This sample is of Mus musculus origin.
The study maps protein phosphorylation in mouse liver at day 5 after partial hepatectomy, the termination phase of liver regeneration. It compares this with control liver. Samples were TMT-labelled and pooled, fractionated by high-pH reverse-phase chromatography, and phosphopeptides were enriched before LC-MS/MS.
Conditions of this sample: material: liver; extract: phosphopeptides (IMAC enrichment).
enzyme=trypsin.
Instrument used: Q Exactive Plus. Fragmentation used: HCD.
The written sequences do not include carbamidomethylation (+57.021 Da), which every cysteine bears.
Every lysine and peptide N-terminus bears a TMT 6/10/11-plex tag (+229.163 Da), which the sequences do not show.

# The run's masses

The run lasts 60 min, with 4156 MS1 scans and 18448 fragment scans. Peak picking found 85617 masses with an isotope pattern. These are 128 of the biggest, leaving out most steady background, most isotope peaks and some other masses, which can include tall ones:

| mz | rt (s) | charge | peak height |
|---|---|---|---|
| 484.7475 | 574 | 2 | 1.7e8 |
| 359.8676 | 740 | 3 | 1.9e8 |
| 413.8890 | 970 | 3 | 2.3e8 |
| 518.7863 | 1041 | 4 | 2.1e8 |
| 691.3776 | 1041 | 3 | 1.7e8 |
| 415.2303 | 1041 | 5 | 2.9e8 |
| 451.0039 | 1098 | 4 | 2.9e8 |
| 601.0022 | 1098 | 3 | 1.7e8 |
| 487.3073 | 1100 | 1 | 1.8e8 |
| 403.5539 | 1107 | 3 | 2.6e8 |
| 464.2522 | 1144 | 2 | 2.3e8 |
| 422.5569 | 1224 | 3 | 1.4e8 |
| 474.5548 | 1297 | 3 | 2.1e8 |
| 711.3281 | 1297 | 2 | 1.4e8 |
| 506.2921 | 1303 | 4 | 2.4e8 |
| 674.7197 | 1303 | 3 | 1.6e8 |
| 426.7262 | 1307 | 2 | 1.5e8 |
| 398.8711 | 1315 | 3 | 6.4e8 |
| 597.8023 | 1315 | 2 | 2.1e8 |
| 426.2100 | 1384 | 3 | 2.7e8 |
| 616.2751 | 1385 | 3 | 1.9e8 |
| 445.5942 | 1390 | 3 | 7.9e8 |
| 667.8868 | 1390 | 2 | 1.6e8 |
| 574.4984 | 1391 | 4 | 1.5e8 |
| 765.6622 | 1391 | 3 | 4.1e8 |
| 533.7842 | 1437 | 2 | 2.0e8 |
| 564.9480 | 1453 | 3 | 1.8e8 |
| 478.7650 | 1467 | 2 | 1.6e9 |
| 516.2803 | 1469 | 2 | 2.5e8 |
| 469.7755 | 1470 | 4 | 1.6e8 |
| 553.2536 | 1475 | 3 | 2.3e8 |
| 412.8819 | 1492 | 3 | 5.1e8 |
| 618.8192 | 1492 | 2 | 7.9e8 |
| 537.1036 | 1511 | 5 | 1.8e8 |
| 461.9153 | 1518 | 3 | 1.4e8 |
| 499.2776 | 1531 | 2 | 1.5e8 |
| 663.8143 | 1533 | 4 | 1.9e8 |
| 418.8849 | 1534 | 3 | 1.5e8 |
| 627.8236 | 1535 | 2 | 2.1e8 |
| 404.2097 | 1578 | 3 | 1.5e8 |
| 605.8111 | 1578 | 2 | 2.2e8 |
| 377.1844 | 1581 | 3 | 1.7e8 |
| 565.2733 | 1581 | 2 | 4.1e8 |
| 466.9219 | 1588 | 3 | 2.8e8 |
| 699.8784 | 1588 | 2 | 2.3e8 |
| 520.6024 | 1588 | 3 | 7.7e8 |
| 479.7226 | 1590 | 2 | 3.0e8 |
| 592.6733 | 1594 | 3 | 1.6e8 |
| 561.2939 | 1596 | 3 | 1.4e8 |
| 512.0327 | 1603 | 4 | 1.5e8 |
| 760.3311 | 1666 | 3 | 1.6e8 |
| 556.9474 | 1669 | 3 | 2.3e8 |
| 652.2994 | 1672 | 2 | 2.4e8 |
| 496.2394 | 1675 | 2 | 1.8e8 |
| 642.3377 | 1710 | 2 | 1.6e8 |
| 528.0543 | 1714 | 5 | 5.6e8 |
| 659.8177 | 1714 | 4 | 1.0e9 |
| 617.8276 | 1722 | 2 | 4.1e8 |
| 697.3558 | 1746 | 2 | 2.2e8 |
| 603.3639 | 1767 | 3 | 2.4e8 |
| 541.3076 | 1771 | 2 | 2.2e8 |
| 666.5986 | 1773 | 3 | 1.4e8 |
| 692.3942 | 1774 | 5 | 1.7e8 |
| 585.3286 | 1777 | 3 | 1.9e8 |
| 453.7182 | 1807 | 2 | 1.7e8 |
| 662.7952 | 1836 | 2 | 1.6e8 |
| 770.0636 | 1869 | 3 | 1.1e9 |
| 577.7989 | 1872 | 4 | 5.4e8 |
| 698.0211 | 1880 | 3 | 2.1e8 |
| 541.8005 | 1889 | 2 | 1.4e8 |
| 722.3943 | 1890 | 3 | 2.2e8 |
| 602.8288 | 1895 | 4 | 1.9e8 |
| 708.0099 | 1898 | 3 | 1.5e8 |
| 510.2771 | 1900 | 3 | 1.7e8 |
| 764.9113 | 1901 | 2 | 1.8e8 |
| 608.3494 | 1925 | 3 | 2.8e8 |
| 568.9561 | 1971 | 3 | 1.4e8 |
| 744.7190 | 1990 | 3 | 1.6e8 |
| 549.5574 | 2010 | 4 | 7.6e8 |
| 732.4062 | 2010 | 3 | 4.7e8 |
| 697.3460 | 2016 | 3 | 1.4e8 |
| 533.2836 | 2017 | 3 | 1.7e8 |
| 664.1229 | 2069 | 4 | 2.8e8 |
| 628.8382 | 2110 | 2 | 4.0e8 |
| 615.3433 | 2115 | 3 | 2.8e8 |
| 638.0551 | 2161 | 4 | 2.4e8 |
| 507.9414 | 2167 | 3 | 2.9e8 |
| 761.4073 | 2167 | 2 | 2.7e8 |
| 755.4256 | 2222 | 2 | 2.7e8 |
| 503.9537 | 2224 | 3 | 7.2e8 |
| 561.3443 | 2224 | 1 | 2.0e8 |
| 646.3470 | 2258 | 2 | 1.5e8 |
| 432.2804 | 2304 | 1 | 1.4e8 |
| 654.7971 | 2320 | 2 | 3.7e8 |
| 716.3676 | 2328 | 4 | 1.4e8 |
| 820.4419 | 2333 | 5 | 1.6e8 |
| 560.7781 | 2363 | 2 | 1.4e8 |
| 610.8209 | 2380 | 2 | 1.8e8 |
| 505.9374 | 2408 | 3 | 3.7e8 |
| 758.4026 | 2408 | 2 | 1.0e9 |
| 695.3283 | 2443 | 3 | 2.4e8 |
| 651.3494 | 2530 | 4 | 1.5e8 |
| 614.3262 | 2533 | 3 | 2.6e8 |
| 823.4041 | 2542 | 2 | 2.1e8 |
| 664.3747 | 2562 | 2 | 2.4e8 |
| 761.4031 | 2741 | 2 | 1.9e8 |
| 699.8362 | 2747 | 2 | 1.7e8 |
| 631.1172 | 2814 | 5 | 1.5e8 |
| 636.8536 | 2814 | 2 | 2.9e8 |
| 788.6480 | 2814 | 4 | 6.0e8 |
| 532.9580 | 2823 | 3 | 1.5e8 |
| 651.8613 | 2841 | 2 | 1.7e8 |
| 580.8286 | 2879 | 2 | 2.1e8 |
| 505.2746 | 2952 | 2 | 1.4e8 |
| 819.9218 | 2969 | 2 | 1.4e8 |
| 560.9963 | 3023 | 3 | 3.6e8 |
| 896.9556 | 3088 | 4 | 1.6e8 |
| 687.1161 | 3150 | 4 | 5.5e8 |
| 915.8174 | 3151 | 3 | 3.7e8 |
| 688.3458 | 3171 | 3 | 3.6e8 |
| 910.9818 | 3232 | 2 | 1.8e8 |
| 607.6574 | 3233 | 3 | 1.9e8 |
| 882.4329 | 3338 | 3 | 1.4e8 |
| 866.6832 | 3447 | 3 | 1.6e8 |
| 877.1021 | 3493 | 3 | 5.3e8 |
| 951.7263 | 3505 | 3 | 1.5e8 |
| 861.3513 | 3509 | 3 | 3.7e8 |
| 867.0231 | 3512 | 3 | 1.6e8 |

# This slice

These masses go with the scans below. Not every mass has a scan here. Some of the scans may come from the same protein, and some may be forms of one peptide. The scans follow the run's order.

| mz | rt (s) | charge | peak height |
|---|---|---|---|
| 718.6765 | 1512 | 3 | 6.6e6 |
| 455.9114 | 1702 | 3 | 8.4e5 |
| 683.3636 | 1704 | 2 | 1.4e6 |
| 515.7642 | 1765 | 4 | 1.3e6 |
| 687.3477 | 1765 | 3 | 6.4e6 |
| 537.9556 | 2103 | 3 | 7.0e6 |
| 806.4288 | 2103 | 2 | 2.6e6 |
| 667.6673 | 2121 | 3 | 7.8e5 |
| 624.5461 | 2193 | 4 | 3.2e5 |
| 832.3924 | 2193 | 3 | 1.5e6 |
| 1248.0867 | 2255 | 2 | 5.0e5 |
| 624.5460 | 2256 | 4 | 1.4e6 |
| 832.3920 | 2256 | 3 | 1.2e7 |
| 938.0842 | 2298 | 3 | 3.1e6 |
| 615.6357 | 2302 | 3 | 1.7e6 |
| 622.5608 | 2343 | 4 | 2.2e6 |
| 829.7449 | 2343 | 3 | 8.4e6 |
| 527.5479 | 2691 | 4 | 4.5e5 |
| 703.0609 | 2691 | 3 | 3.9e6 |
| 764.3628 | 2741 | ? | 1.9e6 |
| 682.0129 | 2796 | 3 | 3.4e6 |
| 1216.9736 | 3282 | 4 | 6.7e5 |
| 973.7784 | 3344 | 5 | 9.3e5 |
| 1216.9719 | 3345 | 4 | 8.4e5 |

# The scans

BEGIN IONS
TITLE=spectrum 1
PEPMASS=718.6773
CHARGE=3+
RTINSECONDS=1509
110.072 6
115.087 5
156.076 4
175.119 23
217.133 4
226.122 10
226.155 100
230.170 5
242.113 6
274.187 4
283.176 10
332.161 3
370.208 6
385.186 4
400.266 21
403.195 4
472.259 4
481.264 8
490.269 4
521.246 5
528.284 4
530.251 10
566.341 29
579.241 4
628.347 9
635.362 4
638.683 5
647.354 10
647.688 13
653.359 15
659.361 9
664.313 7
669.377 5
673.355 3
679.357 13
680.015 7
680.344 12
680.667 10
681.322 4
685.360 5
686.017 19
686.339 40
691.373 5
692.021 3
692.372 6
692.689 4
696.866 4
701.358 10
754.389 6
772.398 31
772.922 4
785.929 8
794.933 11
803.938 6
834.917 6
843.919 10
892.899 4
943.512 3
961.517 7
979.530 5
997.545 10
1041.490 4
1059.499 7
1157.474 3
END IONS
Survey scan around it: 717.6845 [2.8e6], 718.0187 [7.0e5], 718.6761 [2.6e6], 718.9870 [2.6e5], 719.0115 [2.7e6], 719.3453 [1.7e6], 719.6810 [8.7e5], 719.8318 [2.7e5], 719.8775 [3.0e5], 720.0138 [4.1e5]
Best match: no reliable match

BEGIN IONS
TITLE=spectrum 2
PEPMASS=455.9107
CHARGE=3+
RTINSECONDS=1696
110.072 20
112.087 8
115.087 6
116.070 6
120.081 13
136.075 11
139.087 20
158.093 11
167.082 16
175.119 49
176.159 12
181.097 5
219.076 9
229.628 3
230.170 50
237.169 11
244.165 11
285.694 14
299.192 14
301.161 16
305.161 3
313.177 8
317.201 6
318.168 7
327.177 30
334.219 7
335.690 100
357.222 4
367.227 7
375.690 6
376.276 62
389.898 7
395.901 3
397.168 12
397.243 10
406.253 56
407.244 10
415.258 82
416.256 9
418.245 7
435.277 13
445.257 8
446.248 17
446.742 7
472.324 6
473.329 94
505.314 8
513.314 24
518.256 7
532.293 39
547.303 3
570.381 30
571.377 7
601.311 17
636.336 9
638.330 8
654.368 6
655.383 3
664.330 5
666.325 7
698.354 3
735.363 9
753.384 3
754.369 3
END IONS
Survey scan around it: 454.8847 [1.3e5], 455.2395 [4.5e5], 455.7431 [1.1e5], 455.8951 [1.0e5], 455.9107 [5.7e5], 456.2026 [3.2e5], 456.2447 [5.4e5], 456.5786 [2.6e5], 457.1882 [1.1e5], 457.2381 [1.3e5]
Best match: STNS(ph)PPPK
Match probability: 99%
Close rivals: none found
Protein: Transcription factor SOX-5 (Sox5, P35710)
Assigned peaks: 230.170 cleaved tag, 237.169 y2²⁺, 285.694 y3²⁺, 317.201 b1, 334.219 y4²⁺, 376.276 y1, 418.245 b2, 473.329 y2, 532.293 b3, 570.381 y3, 601.311 b4-H3PO4

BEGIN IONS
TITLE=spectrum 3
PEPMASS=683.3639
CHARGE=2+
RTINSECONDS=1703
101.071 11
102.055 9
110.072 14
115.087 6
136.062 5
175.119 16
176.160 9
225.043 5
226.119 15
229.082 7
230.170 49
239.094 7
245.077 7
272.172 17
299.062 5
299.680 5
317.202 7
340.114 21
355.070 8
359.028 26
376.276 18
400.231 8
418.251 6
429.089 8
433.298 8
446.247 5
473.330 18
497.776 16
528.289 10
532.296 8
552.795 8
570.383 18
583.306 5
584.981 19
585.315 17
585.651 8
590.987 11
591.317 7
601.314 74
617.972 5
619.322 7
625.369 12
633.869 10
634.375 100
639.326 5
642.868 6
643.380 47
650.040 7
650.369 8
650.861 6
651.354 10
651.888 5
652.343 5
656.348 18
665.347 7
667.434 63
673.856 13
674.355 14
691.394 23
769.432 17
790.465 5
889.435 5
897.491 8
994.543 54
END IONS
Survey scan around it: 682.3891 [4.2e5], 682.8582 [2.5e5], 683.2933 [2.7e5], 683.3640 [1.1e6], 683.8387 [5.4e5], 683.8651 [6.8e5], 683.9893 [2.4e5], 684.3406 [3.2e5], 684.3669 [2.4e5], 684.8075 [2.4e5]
The same neutral mass as scan 2, at another charge and at about the same time. Shared peaks include scan 2's b1, b2, b3, y1, y2 and y3.
Best match: STNS(ph)PPPK
Match probability: 99%
Close rivals: none found
Protein: Transcription factor SOX-5 (Sox5, P35710)
Assigned peaks: 230.170 cleaved tag, 317.202 b1, 376.276 y1, 418.251 b2, 473.330 y2, 532.296 b3, 570.383 y3, 601.314 b4-H3PO4, 634.375 prec-H3PO4²⁺, 667.434 y4, 674.355 prec-H2O²⁺

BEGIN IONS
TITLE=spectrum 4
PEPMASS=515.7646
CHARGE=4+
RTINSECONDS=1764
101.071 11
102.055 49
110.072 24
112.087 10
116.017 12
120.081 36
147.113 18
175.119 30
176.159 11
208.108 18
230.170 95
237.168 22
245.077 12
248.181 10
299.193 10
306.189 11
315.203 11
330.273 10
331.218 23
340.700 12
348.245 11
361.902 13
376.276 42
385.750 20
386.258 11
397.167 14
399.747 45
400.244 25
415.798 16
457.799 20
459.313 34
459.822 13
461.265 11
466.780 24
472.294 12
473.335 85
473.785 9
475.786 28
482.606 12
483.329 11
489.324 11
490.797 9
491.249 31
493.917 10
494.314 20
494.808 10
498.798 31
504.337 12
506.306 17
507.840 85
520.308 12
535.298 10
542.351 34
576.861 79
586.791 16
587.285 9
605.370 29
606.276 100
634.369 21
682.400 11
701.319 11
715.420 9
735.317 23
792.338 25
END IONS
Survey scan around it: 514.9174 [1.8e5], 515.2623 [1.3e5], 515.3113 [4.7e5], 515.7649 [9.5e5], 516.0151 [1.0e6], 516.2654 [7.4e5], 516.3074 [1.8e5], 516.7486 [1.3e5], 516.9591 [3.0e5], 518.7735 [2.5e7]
Best match: TCDEGSS(ph)PSKPK
Match probability: 95%
Close rivals: none found
Protein: NK-tumor recognition protein (Nktr, P30415)
Assigned peaks: 102.055 imm E, 230.170 cleaved tag, 237.168 y2²⁺, 331.218 b1, 376.276 y1, 415.798 y3²⁺, 459.313 y4²⁺, 491.249 b2, 507.840 y5²⁺, 542.351 y6-H3PO4²⁺, 606.276 b3, 735.317 b4, 792.338 b5

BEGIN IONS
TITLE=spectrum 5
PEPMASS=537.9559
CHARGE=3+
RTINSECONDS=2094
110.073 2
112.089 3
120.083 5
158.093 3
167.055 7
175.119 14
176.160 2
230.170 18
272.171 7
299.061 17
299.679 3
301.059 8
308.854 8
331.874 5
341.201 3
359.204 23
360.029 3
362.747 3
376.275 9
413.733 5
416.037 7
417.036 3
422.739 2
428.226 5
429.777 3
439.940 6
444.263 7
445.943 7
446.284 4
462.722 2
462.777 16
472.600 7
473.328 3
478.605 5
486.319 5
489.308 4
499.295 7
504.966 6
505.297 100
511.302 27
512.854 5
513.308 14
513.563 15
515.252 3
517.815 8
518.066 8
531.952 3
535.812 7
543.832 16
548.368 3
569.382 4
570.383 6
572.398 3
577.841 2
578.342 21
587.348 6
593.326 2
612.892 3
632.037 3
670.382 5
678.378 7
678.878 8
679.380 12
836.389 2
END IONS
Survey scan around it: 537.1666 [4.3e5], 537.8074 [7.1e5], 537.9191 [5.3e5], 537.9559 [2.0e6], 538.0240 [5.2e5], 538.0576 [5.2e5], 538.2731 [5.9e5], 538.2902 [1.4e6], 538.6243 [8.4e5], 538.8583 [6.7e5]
Best match: VDGKLDS(ph)PSR
Match probability: 98%
Close rivals: none found
Protein: Phospholipid transfer protein C2CD2L (C2cd2l, Q80X80)
Assigned peaks: 158.093 y1-NH3, 175.119 y1, 230.170 cleaved tag, 359.204 y3, 428.226 y4-H3PO4, 429.777 b4²⁺, 444.263 b2, 486.319 b5²⁺, 505.297 prec-H3PO4³⁺, 531.952 prec-H2O³⁺, 535.812 y8-H3PO4²⁺, 543.832 b6²⁺, 578.342 b7-H3PO4²⁺, 593.326 y9-H3PO4²⁺, 670.382 b9-H3PO4²⁺

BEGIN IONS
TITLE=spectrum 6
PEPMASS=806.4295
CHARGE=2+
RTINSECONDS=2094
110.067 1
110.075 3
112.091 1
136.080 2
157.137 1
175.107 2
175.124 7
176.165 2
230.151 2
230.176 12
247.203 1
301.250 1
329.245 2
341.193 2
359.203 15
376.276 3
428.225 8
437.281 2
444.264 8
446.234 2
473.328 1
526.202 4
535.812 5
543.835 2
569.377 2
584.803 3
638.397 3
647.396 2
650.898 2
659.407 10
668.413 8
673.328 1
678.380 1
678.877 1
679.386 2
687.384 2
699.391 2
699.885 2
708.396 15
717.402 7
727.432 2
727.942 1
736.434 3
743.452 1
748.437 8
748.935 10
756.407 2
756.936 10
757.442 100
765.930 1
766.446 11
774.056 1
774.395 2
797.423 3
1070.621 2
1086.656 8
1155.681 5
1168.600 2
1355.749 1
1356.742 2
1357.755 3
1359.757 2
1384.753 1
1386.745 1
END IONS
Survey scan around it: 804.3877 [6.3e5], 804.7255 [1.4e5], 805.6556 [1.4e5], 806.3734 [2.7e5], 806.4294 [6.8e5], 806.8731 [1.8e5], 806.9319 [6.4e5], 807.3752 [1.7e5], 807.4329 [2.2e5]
The same neutral mass as scan 5, in a different charge state and at about the same time. Shared peaks include that scan's b2, b6²⁺ and y3.
Best match: VDGKLDS(ph)PSR
Match probability: 90%
Close rivals: none found
Protein: Phospholipid transfer protein C2CD2L (C2cd2l, Q80X80)
Assigned peaks: 329.245 b1, 341.193 y3-H2O, 359.203 y3, 428.225 y4-H3PO4, 444.264 b2, 526.202 y4, 535.812 y8-H3PO4²⁺, 543.835 b6²⁺, 584.803 y8²⁺, 757.442 prec-H3PO4²⁺, 797.423 prec-H2O²⁺, 1070.621 y8-H3PO4, 1086.656 b6, 1155.681 b7-H3PO4, 1168.600 y8

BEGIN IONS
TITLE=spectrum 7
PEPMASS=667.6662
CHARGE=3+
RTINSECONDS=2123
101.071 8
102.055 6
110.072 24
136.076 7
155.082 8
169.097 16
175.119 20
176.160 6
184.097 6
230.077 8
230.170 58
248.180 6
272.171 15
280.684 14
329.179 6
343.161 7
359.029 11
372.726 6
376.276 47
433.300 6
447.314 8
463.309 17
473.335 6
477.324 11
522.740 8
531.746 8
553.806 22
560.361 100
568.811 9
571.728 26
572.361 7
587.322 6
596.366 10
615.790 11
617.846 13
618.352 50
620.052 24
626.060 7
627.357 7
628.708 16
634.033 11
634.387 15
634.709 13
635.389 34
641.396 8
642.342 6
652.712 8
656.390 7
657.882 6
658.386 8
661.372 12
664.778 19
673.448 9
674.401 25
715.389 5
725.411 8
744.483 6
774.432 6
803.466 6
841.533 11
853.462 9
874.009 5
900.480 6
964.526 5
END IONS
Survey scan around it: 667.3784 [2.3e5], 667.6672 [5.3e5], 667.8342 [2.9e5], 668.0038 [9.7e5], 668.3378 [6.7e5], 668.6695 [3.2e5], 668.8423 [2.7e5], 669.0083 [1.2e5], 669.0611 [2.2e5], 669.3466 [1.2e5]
Best match: RSS(ph)DTCGSPALPSK
Match probability: 40%
Close rivals: RSSDTCGS(ph)PALPSK [25%]; RS(ph)SDTCGSPALPSK [25%]; RSSDT(ph)CGSPALPSK [5%]
Protein: Amyloid beta A4 precursor protein-binding family B member 1-interacting protein (Apbb1ip, Q8R5A3)
Assigned peaks (first sequence): 230.170 cleaved tag, 272.171 y3-NH3²⁺, 280.684 y3²⁺, 329.179 b4-H3PO4²⁺, 376.276 y1, 463.309 y2, 531.746 b8-H3PO4²⁺, 560.361 y3, 571.728 b8-H2O²⁺, 615.790 b10-H3PO4²⁺, 664.778 b10²⁺, 673.448 y4, 744.483 y5, 841.533 y6

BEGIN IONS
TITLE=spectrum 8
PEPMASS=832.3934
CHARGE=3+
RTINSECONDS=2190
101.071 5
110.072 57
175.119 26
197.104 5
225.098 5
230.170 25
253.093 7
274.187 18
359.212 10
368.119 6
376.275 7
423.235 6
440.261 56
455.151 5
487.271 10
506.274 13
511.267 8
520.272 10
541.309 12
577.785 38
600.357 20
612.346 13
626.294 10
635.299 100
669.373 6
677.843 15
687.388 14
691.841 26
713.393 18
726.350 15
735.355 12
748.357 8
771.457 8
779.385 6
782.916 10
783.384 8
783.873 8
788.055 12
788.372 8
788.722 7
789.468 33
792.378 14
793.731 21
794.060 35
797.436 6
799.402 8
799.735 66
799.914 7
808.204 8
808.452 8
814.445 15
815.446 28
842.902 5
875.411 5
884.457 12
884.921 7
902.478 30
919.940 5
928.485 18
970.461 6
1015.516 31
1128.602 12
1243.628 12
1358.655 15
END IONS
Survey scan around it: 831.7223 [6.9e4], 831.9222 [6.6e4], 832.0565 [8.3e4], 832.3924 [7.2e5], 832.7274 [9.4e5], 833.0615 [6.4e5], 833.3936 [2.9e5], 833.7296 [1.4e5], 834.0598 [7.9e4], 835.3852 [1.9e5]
Best match: EAGLSQSHDDLSNTTATPS(ph)VR
Match probability: 95%
Close rivals: EAGLSQSHDDLSNTTAT(ph)PSVR [5%]
Protein: Phospholipid transfer protein C2CD2L (C2cd2l, Q80X80)
Assigned peaks (first sequence): 101.071 imm Q, 110.072 imm H, 175.119 y1, 197.104 int SH-CO, 225.098 int SH, 230.170 cleaved tag, 253.093 int HD, 274.187 y2, 359.212 b1, 368.119 int HDD, 440.261 y4-H3PO4, 455.151 int SHDD, 487.271 b3, 511.267 b8-H2O²⁺, 520.272 b8²⁺, 541.309 y5-H3PO4, 577.785 b9²⁺, 600.357 b4, 612.346 y6-H3PO4, 626.294 b10-H2O²⁺, 635.299 b10²⁺, 669.373 b5-H2O, 687.388 b5, 691.841 b11²⁺, 713.393 y7-H3PO4, 726.350 b12-H2O²⁺, 735.355 b12²⁺, 748.357 y14-H3PO4²⁺, 792.378 b13²⁺, 797.436 b6-H2O, 799.735 prec-H3PO4³⁺, 814.445 y8-H3PO4, 815.446 b6, 842.902 b14²⁺, 902.478 b7, 919.940 b16-H2O²⁺, 928.485 y9-H3PO4, 970.461 b17-H2O²⁺, 1015.516 y10-H3PO4, 1128.602 y11-H3PO4, 1243.628 y12-H3PO4, 1358.655 y13-H3PO4

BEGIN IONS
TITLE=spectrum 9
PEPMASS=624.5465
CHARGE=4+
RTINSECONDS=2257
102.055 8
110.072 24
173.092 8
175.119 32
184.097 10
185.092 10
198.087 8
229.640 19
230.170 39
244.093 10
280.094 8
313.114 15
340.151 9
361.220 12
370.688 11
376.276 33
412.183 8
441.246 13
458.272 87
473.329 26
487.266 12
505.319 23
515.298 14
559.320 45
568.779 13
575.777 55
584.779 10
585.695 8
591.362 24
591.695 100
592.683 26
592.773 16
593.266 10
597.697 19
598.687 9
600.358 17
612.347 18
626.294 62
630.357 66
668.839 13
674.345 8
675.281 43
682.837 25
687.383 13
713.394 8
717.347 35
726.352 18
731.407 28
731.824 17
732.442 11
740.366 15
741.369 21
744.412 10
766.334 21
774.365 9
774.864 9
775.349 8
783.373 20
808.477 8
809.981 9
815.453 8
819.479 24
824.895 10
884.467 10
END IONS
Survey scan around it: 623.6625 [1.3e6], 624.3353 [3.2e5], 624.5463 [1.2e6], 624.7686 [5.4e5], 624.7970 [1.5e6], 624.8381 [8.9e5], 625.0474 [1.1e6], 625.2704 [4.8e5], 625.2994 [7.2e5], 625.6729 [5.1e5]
Same neutral mass as scan 8, at another charge. A modification may sit on another residue here, which would move the fragments between the two sites. Shared peaks include scan 8's b3, b4, b5, b6 and y1.
Best match: EAGLSQS(ph)HDDLSNTTATPSVR
Match probability: 90%
Close rivals: EAGLS(ph)QSHDDLSNTTATPSVR [5%]
Protein: Phospholipid transfer protein C2CD2L (C2cd2l, Q80X80)
Assigned peaks (first sequence): 102.055 imm E, 110.072 imm H, 173.092 int TA, 175.119 y1, 185.092 int PS, 229.640 y4²⁺, 230.170 cleaved tag, 361.220 y3, 441.246 y4-NH3, 458.272 y4, 487.266 b3, 559.320 y5, 568.779 b9-H3PO4²⁺, 600.358 b4, 612.347 y6-H2O, 626.294 b10-H3PO4²⁺, 630.357 y6, 675.281 b10²⁺, 682.837 b11-H3PO4²⁺, 687.383 b5, 713.394 y7-H2O, 726.352 b12-H3PO4²⁺, 731.407 y7, 731.824 b11²⁺, 766.334 b12-H2O²⁺, 775.349 b12²⁺, 783.373 b13-H3PO4²⁺, 815.453 b6, 884.467 b7-H3PO4

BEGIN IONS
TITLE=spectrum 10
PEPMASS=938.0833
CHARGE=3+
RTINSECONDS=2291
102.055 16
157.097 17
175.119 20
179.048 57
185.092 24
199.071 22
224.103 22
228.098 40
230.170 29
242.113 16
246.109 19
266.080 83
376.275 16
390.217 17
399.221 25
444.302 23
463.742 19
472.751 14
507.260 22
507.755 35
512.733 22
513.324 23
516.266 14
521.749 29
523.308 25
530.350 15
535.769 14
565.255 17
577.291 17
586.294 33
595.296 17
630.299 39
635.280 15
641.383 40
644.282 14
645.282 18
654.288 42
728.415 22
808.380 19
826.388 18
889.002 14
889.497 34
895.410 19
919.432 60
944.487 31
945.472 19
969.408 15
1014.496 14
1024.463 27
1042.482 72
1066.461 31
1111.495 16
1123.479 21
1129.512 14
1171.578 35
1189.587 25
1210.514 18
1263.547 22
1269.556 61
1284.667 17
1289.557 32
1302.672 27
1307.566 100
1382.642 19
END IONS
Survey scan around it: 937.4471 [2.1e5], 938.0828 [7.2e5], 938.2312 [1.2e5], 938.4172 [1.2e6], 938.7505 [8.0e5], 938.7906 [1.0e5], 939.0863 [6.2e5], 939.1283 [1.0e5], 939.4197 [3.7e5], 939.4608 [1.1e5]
Best match: no confident match

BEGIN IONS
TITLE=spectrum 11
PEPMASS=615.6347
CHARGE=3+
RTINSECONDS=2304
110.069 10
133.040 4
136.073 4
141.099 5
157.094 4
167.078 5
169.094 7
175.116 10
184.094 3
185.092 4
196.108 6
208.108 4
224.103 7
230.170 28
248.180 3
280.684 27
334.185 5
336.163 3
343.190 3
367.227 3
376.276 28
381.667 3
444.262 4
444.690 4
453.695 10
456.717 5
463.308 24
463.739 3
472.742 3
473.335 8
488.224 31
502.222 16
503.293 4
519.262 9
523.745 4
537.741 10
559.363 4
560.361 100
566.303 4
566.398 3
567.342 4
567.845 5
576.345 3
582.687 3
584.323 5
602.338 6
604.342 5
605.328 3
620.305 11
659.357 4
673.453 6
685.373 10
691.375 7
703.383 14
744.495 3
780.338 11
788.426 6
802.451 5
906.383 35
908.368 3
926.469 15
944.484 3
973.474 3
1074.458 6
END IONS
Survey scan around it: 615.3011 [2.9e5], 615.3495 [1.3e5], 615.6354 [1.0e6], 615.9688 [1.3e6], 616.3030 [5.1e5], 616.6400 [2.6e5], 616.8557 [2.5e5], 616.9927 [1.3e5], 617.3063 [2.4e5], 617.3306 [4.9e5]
Best match: SSDTCGS(ph)PALPSK
Match probability: 99%
Close rivals: none found
Protein: Amyloid beta A4 precursor protein-binding family B member 1-interacting protein (Apbb1ip, Q8R5A3)
Assigned peaks: 185.092 int PS, 230.170 cleaved tag, 280.684 y3²⁺, 376.276 y1, 463.308 y2, 519.262 b3, 560.361 y3, 620.305 b4, 673.453 y4, 780.338 b5, 906.383 b7-H3PO4, 1074.458 b9-H3PO4

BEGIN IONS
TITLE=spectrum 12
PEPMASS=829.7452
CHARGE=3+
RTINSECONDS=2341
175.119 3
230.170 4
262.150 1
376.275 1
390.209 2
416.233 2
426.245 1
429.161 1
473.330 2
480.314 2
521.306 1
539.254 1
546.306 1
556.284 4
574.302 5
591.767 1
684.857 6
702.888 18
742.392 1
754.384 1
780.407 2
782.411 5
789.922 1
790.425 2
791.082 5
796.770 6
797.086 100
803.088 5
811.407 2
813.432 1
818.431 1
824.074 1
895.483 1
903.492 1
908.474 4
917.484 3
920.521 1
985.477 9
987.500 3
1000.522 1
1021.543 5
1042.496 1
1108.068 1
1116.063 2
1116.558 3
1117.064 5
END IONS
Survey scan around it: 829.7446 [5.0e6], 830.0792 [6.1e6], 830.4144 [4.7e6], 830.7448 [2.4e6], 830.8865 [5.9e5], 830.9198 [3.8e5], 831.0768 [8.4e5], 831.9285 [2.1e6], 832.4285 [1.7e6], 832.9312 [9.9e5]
Best match: GEGTPAAGDGLGRPLGPTPS(ph)QSR
Match probability: 95%
Close rivals: none found
Protein: Solute carrier family 12 member 2 (Slc12a2, P55012)
Assigned peaks: 175.119 y1, 230.170 cleaved tag, 262.150 y2, 390.209 y3, 416.233 b2, 546.306 a4, 574.302 b4, 684.857 b13²⁺, 702.888 y14-H3PO4²⁺, 742.392 b6, 754.384 y7-H3PO4, 789.922 b15²⁺, 790.425 b15²⁺ isotope, 797.086 prec-H3PO4³⁺, 811.407 y8-H3PO4, 813.432 b7, 818.431 b16²⁺, 824.074 prec-NH3³⁺, 908.474 b18-H2O²⁺, 917.484 b18²⁺, 985.477 b9, 987.500 y21-H3PO4²⁺, 1000.522 b20-H3PO4²⁺, 1021.543 y10-H3PO4, 1042.496 b10, 1108.068 b22-H3PO4²⁺

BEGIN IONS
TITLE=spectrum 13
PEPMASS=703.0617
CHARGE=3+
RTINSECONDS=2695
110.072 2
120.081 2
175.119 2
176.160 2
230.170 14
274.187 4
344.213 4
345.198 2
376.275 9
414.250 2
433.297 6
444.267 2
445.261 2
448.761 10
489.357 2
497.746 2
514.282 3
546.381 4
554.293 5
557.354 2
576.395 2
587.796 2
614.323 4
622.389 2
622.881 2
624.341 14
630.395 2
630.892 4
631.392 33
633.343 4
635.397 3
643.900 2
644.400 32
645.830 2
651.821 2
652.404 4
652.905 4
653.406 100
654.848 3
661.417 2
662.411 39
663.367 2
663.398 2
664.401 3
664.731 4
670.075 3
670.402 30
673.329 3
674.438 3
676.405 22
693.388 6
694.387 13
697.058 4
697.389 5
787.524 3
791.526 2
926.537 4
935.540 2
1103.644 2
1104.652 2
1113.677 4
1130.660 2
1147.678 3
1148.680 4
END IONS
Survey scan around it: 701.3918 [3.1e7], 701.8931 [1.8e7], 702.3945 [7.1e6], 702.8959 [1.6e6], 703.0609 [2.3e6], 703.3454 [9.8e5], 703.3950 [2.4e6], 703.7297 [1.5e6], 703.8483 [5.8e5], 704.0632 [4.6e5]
Best match: DVINRS(ph)PTQLQLGK
Match probability: 99%
Close rivals: none found
Protein: Rho GTPase-activating protein 32 (Arhgap32, Q811P8)
Assigned peaks: 230.170 cleaved tag, 345.198 b1, 376.275 y1, 414.250 b5²⁺, 433.297 y2, 444.267 b2, 448.761 b6-H3PO4²⁺, 497.746 b6²⁺, 546.381 y3, 557.354 b3, 587.796 b8-H2O²⁺, 651.821 b9-H2O²⁺, 670.402 prec-H3PO4³⁺, 674.438 y4, 697.058 prec-H2O³⁺, 697.389 prec-NH3³⁺, 787.524 y5, 1113.677 y8

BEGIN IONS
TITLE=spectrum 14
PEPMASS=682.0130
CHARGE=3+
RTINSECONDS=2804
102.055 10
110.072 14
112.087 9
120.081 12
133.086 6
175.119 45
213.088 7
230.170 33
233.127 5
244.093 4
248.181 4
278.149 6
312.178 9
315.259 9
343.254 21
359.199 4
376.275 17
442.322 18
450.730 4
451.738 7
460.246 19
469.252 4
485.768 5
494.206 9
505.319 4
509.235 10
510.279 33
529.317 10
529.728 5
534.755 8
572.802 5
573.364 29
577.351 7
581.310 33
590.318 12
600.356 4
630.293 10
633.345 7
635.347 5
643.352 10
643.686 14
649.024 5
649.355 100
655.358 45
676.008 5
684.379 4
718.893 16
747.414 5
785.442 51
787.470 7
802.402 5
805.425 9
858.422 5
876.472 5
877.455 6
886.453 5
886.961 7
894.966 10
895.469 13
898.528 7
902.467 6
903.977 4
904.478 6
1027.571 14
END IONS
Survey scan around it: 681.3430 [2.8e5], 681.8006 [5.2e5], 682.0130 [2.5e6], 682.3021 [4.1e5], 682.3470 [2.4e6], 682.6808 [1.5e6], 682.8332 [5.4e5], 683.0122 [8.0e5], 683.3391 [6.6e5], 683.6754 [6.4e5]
Best match: IVMPDLEPSRS(ph)PTHR
Match probability: 95%
Close rivals: none found
Protein: NK-tumor recognition protein (Nktr, P30415)
Assigned peaks: 102.055 imm E, 110.072 imm H, 112.087 imm R-NH3, 175.119 y1, 213.088 int PD, 230.170 cleaved tag, 312.178 y2, 315.259 a1, 343.254 b1, 442.322 b2, 460.246 y8-H3PO4²⁺, 509.235 y8²⁺, 510.279 y4, 573.364 b3, 581.310 y10-H3PO4²⁺, 630.293 y10²⁺, 649.355 prec-H3PO4³⁺, 676.008 prec-H2O³⁺, 684.379 b10²⁺, 718.893 b11-H3PO4²⁺, 785.442 b5, 802.402 y14-H3PO4²⁺, 858.422 b13-NH3²⁺, 898.528 b6, 1027.571 b7

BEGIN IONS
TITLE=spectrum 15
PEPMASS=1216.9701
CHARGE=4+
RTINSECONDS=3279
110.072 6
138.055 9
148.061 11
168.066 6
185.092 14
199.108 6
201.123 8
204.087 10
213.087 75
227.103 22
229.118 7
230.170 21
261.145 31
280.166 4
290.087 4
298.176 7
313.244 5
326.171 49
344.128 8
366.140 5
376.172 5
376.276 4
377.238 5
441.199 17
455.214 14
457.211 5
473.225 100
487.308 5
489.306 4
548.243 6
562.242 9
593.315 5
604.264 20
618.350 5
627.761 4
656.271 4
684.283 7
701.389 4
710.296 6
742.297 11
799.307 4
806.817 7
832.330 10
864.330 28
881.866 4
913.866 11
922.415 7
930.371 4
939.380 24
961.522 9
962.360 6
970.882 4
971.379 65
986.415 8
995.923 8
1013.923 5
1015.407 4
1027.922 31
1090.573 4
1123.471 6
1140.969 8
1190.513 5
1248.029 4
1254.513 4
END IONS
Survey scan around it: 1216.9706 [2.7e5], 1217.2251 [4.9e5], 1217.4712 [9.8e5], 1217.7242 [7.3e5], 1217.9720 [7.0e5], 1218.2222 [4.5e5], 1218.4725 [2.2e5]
Best match: FSEM(ox)MDHMGGDEDVDLPEVDGADDDS(ph)QDS(ph)DDEKMPDLE
Match probability: 50%
Close rivals: FSEMM(ox)DHMGGDEDVDLPEVDGADDDS(ph)QDS(ph)DDEKMPDLE [45%]
Protein: Prostaglandin E synthase 3 (Ptges3, Q9R0Q7)
Assigned peaks (first sequence): 110.072 imm H, 148.061 y1, 185.092 int PD-CO, 199.108 int PE-CO, 201.123 int DL-CO, 213.087 int PD, 227.103 int PE, 229.118 int DL, 230.170 cleaved tag, 261.145 y2, 326.171 int DLP, 344.128 int MPD, 376.172 y3, 377.238 b1, 441.199 int PEVD, 455.214 y4-H2O, 457.211 int MPDL, 473.225 y4, 487.308 int EK, 489.306 int KM, 562.242 b7²⁺, 593.315 b3, 604.264 y5, 618.350 int EKM, 627.761 b8²⁺, 656.271 b9²⁺, 701.389 int KMPD, 742.297 b11²⁺, 806.817 b12²⁺, 864.330 b13²⁺, 913.866 b14²⁺, 922.415 b6-CH4SO, 961.522 y6, 971.379 b15²⁺, 986.415 b6, 1027.922 b16²⁺, 1090.573 y7, 1123.471 b7, 1140.969 b18²⁺, 1190.513 b19²⁺, 1254.513 b8

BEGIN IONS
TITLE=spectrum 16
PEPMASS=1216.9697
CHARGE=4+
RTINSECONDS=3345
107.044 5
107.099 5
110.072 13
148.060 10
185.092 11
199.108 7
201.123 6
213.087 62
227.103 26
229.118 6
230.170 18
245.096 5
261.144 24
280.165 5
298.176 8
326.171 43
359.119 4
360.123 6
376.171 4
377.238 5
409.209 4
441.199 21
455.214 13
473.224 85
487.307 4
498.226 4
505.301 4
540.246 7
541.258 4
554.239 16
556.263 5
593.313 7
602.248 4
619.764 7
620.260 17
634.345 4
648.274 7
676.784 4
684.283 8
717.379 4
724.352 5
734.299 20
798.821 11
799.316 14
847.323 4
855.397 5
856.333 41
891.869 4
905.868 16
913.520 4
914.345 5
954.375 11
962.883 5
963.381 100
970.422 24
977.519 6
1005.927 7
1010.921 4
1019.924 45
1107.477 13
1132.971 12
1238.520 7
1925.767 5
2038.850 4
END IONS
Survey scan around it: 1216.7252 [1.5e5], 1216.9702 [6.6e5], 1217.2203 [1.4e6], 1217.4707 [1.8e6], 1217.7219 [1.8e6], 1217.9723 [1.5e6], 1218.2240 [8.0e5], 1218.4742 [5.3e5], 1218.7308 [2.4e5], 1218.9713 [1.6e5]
Best match: FSEMMDHMGGDEDVDLPEVDGADDDS(ph)QDS(ph)DDEKM(ox)PDLE
Match probability: 99%
Close rivals: none found
Protein: Prostaglandin E synthase 3 (Ptges3, Q9R0Q7)
Assigned peaks: 110.072 imm H, 148.060 y1, 185.092 int PD-CO, 199.108 int PE-CO, 201.123 int DL-CO, 213.087 int PD, 227.103 int PE, 229.118 int DL, 230.170 cleaved tag, 245.096 int M(ox)P, 261.144 y2, 326.171 int DLP, 359.119 int GGDE, 360.123 int M(ox)PD, 376.171 y3, 377.238 b1, 441.199 int PEVD, 455.214 y4-H2O, 473.224 y4, 487.307 int EK, 505.301 int KM(ox), 554.239 b7²⁺, 556.263 y5-CH4SO, 593.313 b3, 602.248 y5-H2O, 619.764 b8²⁺, 620.260 y5, 634.345 int EKM(ox), 648.274 b9²⁺, 676.784 b10²⁺, 717.379 int KM(ox)PD, 724.352 b4, 734.299 b11²⁺, 798.821 b12²⁺, 799.316 b12²⁺ isotope, 847.323 b13-H2O²⁺, 855.397 b5, 856.333 b13²⁺, 905.868 b14²⁺, 913.520 y6-CH4SO, 954.375 b15-H2O²⁺, 963.381 b15²⁺, 970.422 b6, 977.519 y6, 1010.921 b16-H2O²⁺, 1019.924 b16²⁺, 1107.477 b7, 1132.971 b18²⁺, 1238.520 b8, 1925.767 b15, 2038.850 b16

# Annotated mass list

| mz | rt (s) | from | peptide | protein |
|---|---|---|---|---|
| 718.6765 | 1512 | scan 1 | no label | - |
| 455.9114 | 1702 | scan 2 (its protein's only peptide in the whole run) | STNS(ph)PPPK | Sox5 (rests on one peptide) |
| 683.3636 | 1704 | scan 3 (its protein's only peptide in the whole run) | STNS(ph)PPPK | Sox5 (rests on one peptide) |
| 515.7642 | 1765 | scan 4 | TCDEGSS(ph)PSKPK | Nktr |
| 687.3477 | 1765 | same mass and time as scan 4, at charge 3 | TCDEGSS(ph)PSKPK | Nktr |
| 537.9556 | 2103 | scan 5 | VDGKLDS(ph)PSR | C2cd2l |
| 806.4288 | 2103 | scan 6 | VDGKLDS(ph)PSR | C2cd2l |
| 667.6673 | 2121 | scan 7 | RSS(ph)DTCGSPALPSK (site uncertain) | Apbb1ip |
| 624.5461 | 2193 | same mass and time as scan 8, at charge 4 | EAGLSQSHDDLSNTTATPS(ph)VR (site uncertain) | C2cd2l |
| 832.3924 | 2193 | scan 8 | EAGLSQSHDDLSNTTATPS(ph)VR (site uncertain) | C2cd2l |
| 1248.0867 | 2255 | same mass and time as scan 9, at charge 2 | EAGLSQS(ph)HDDLSNTTATPSVR (site uncertain) | C2cd2l |
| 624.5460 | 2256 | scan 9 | EAGLSQS(ph)HDDLSNTTATPSVR (site uncertain) | C2cd2l |
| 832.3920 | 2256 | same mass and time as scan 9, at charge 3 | EAGLSQS(ph)HDDLSNTTATPSVR (site uncertain) | C2cd2l |
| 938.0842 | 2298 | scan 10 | no label | - |
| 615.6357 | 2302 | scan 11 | SSDTCGS(ph)PALPSK | Apbb1ip |
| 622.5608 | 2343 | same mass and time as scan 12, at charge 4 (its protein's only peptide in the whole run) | GEGTPAAGDGLGRPLGPTPS(ph)QSR | Slc12a2 (rests on one peptide) |
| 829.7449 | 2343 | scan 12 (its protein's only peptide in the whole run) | GEGTPAAGDGLGRPLGPTPS(ph)QSR | Slc12a2 (rests on one peptide) |
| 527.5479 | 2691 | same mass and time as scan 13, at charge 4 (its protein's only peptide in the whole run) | DVINRS(ph)PTQLQLGK | Arhgap32 (rests on one peptide) |
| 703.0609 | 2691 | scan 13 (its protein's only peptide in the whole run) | DVINRS(ph)PTQLQLGK | Arhgap32 (rests on one peptide) |
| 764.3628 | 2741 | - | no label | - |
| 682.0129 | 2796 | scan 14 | IVMPDLEPSRS(ph)PTHR | Nktr |
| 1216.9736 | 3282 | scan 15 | FSEM(ox)MDHMGGDEDVDLPEVDGADDDS(ph)QDS(ph)DDEKMPDLE (site uncertain) | Ptges3 |
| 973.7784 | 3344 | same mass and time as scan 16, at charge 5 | FSEMMDHMGGDEDVDLPEVDGADDDS(ph)QDS(ph)DDEKM(ox)PDLE | Ptges3 |
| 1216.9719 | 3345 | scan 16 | FSEMMDHMGGDEDVDLPEVDGADDDS(ph)QDS(ph)DDEKM(ox)PDLE | Ptges3 |

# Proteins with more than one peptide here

- Scans 4 and 14: 2 peptides of NK-tumor recognition protein (Nktr, P30415). These scans cover residues 460-474 and 1054-1065 of its 1453 residues.
- Scans 5, 6, 8 and 9: 2 peptides of Phospholipid transfer protein C2CD2L (C2cd2l, Q80X80). These scans cover residues 458-467 and 656-676 of its 706 residues.
- Scans 7 and 11: 2 peptides of Amyloid beta A4 precursor protein-binding family B member 1-interacting protein (Apbb1ip, Q8R5A3). These scans cover residues 530-543 of its 670 residues.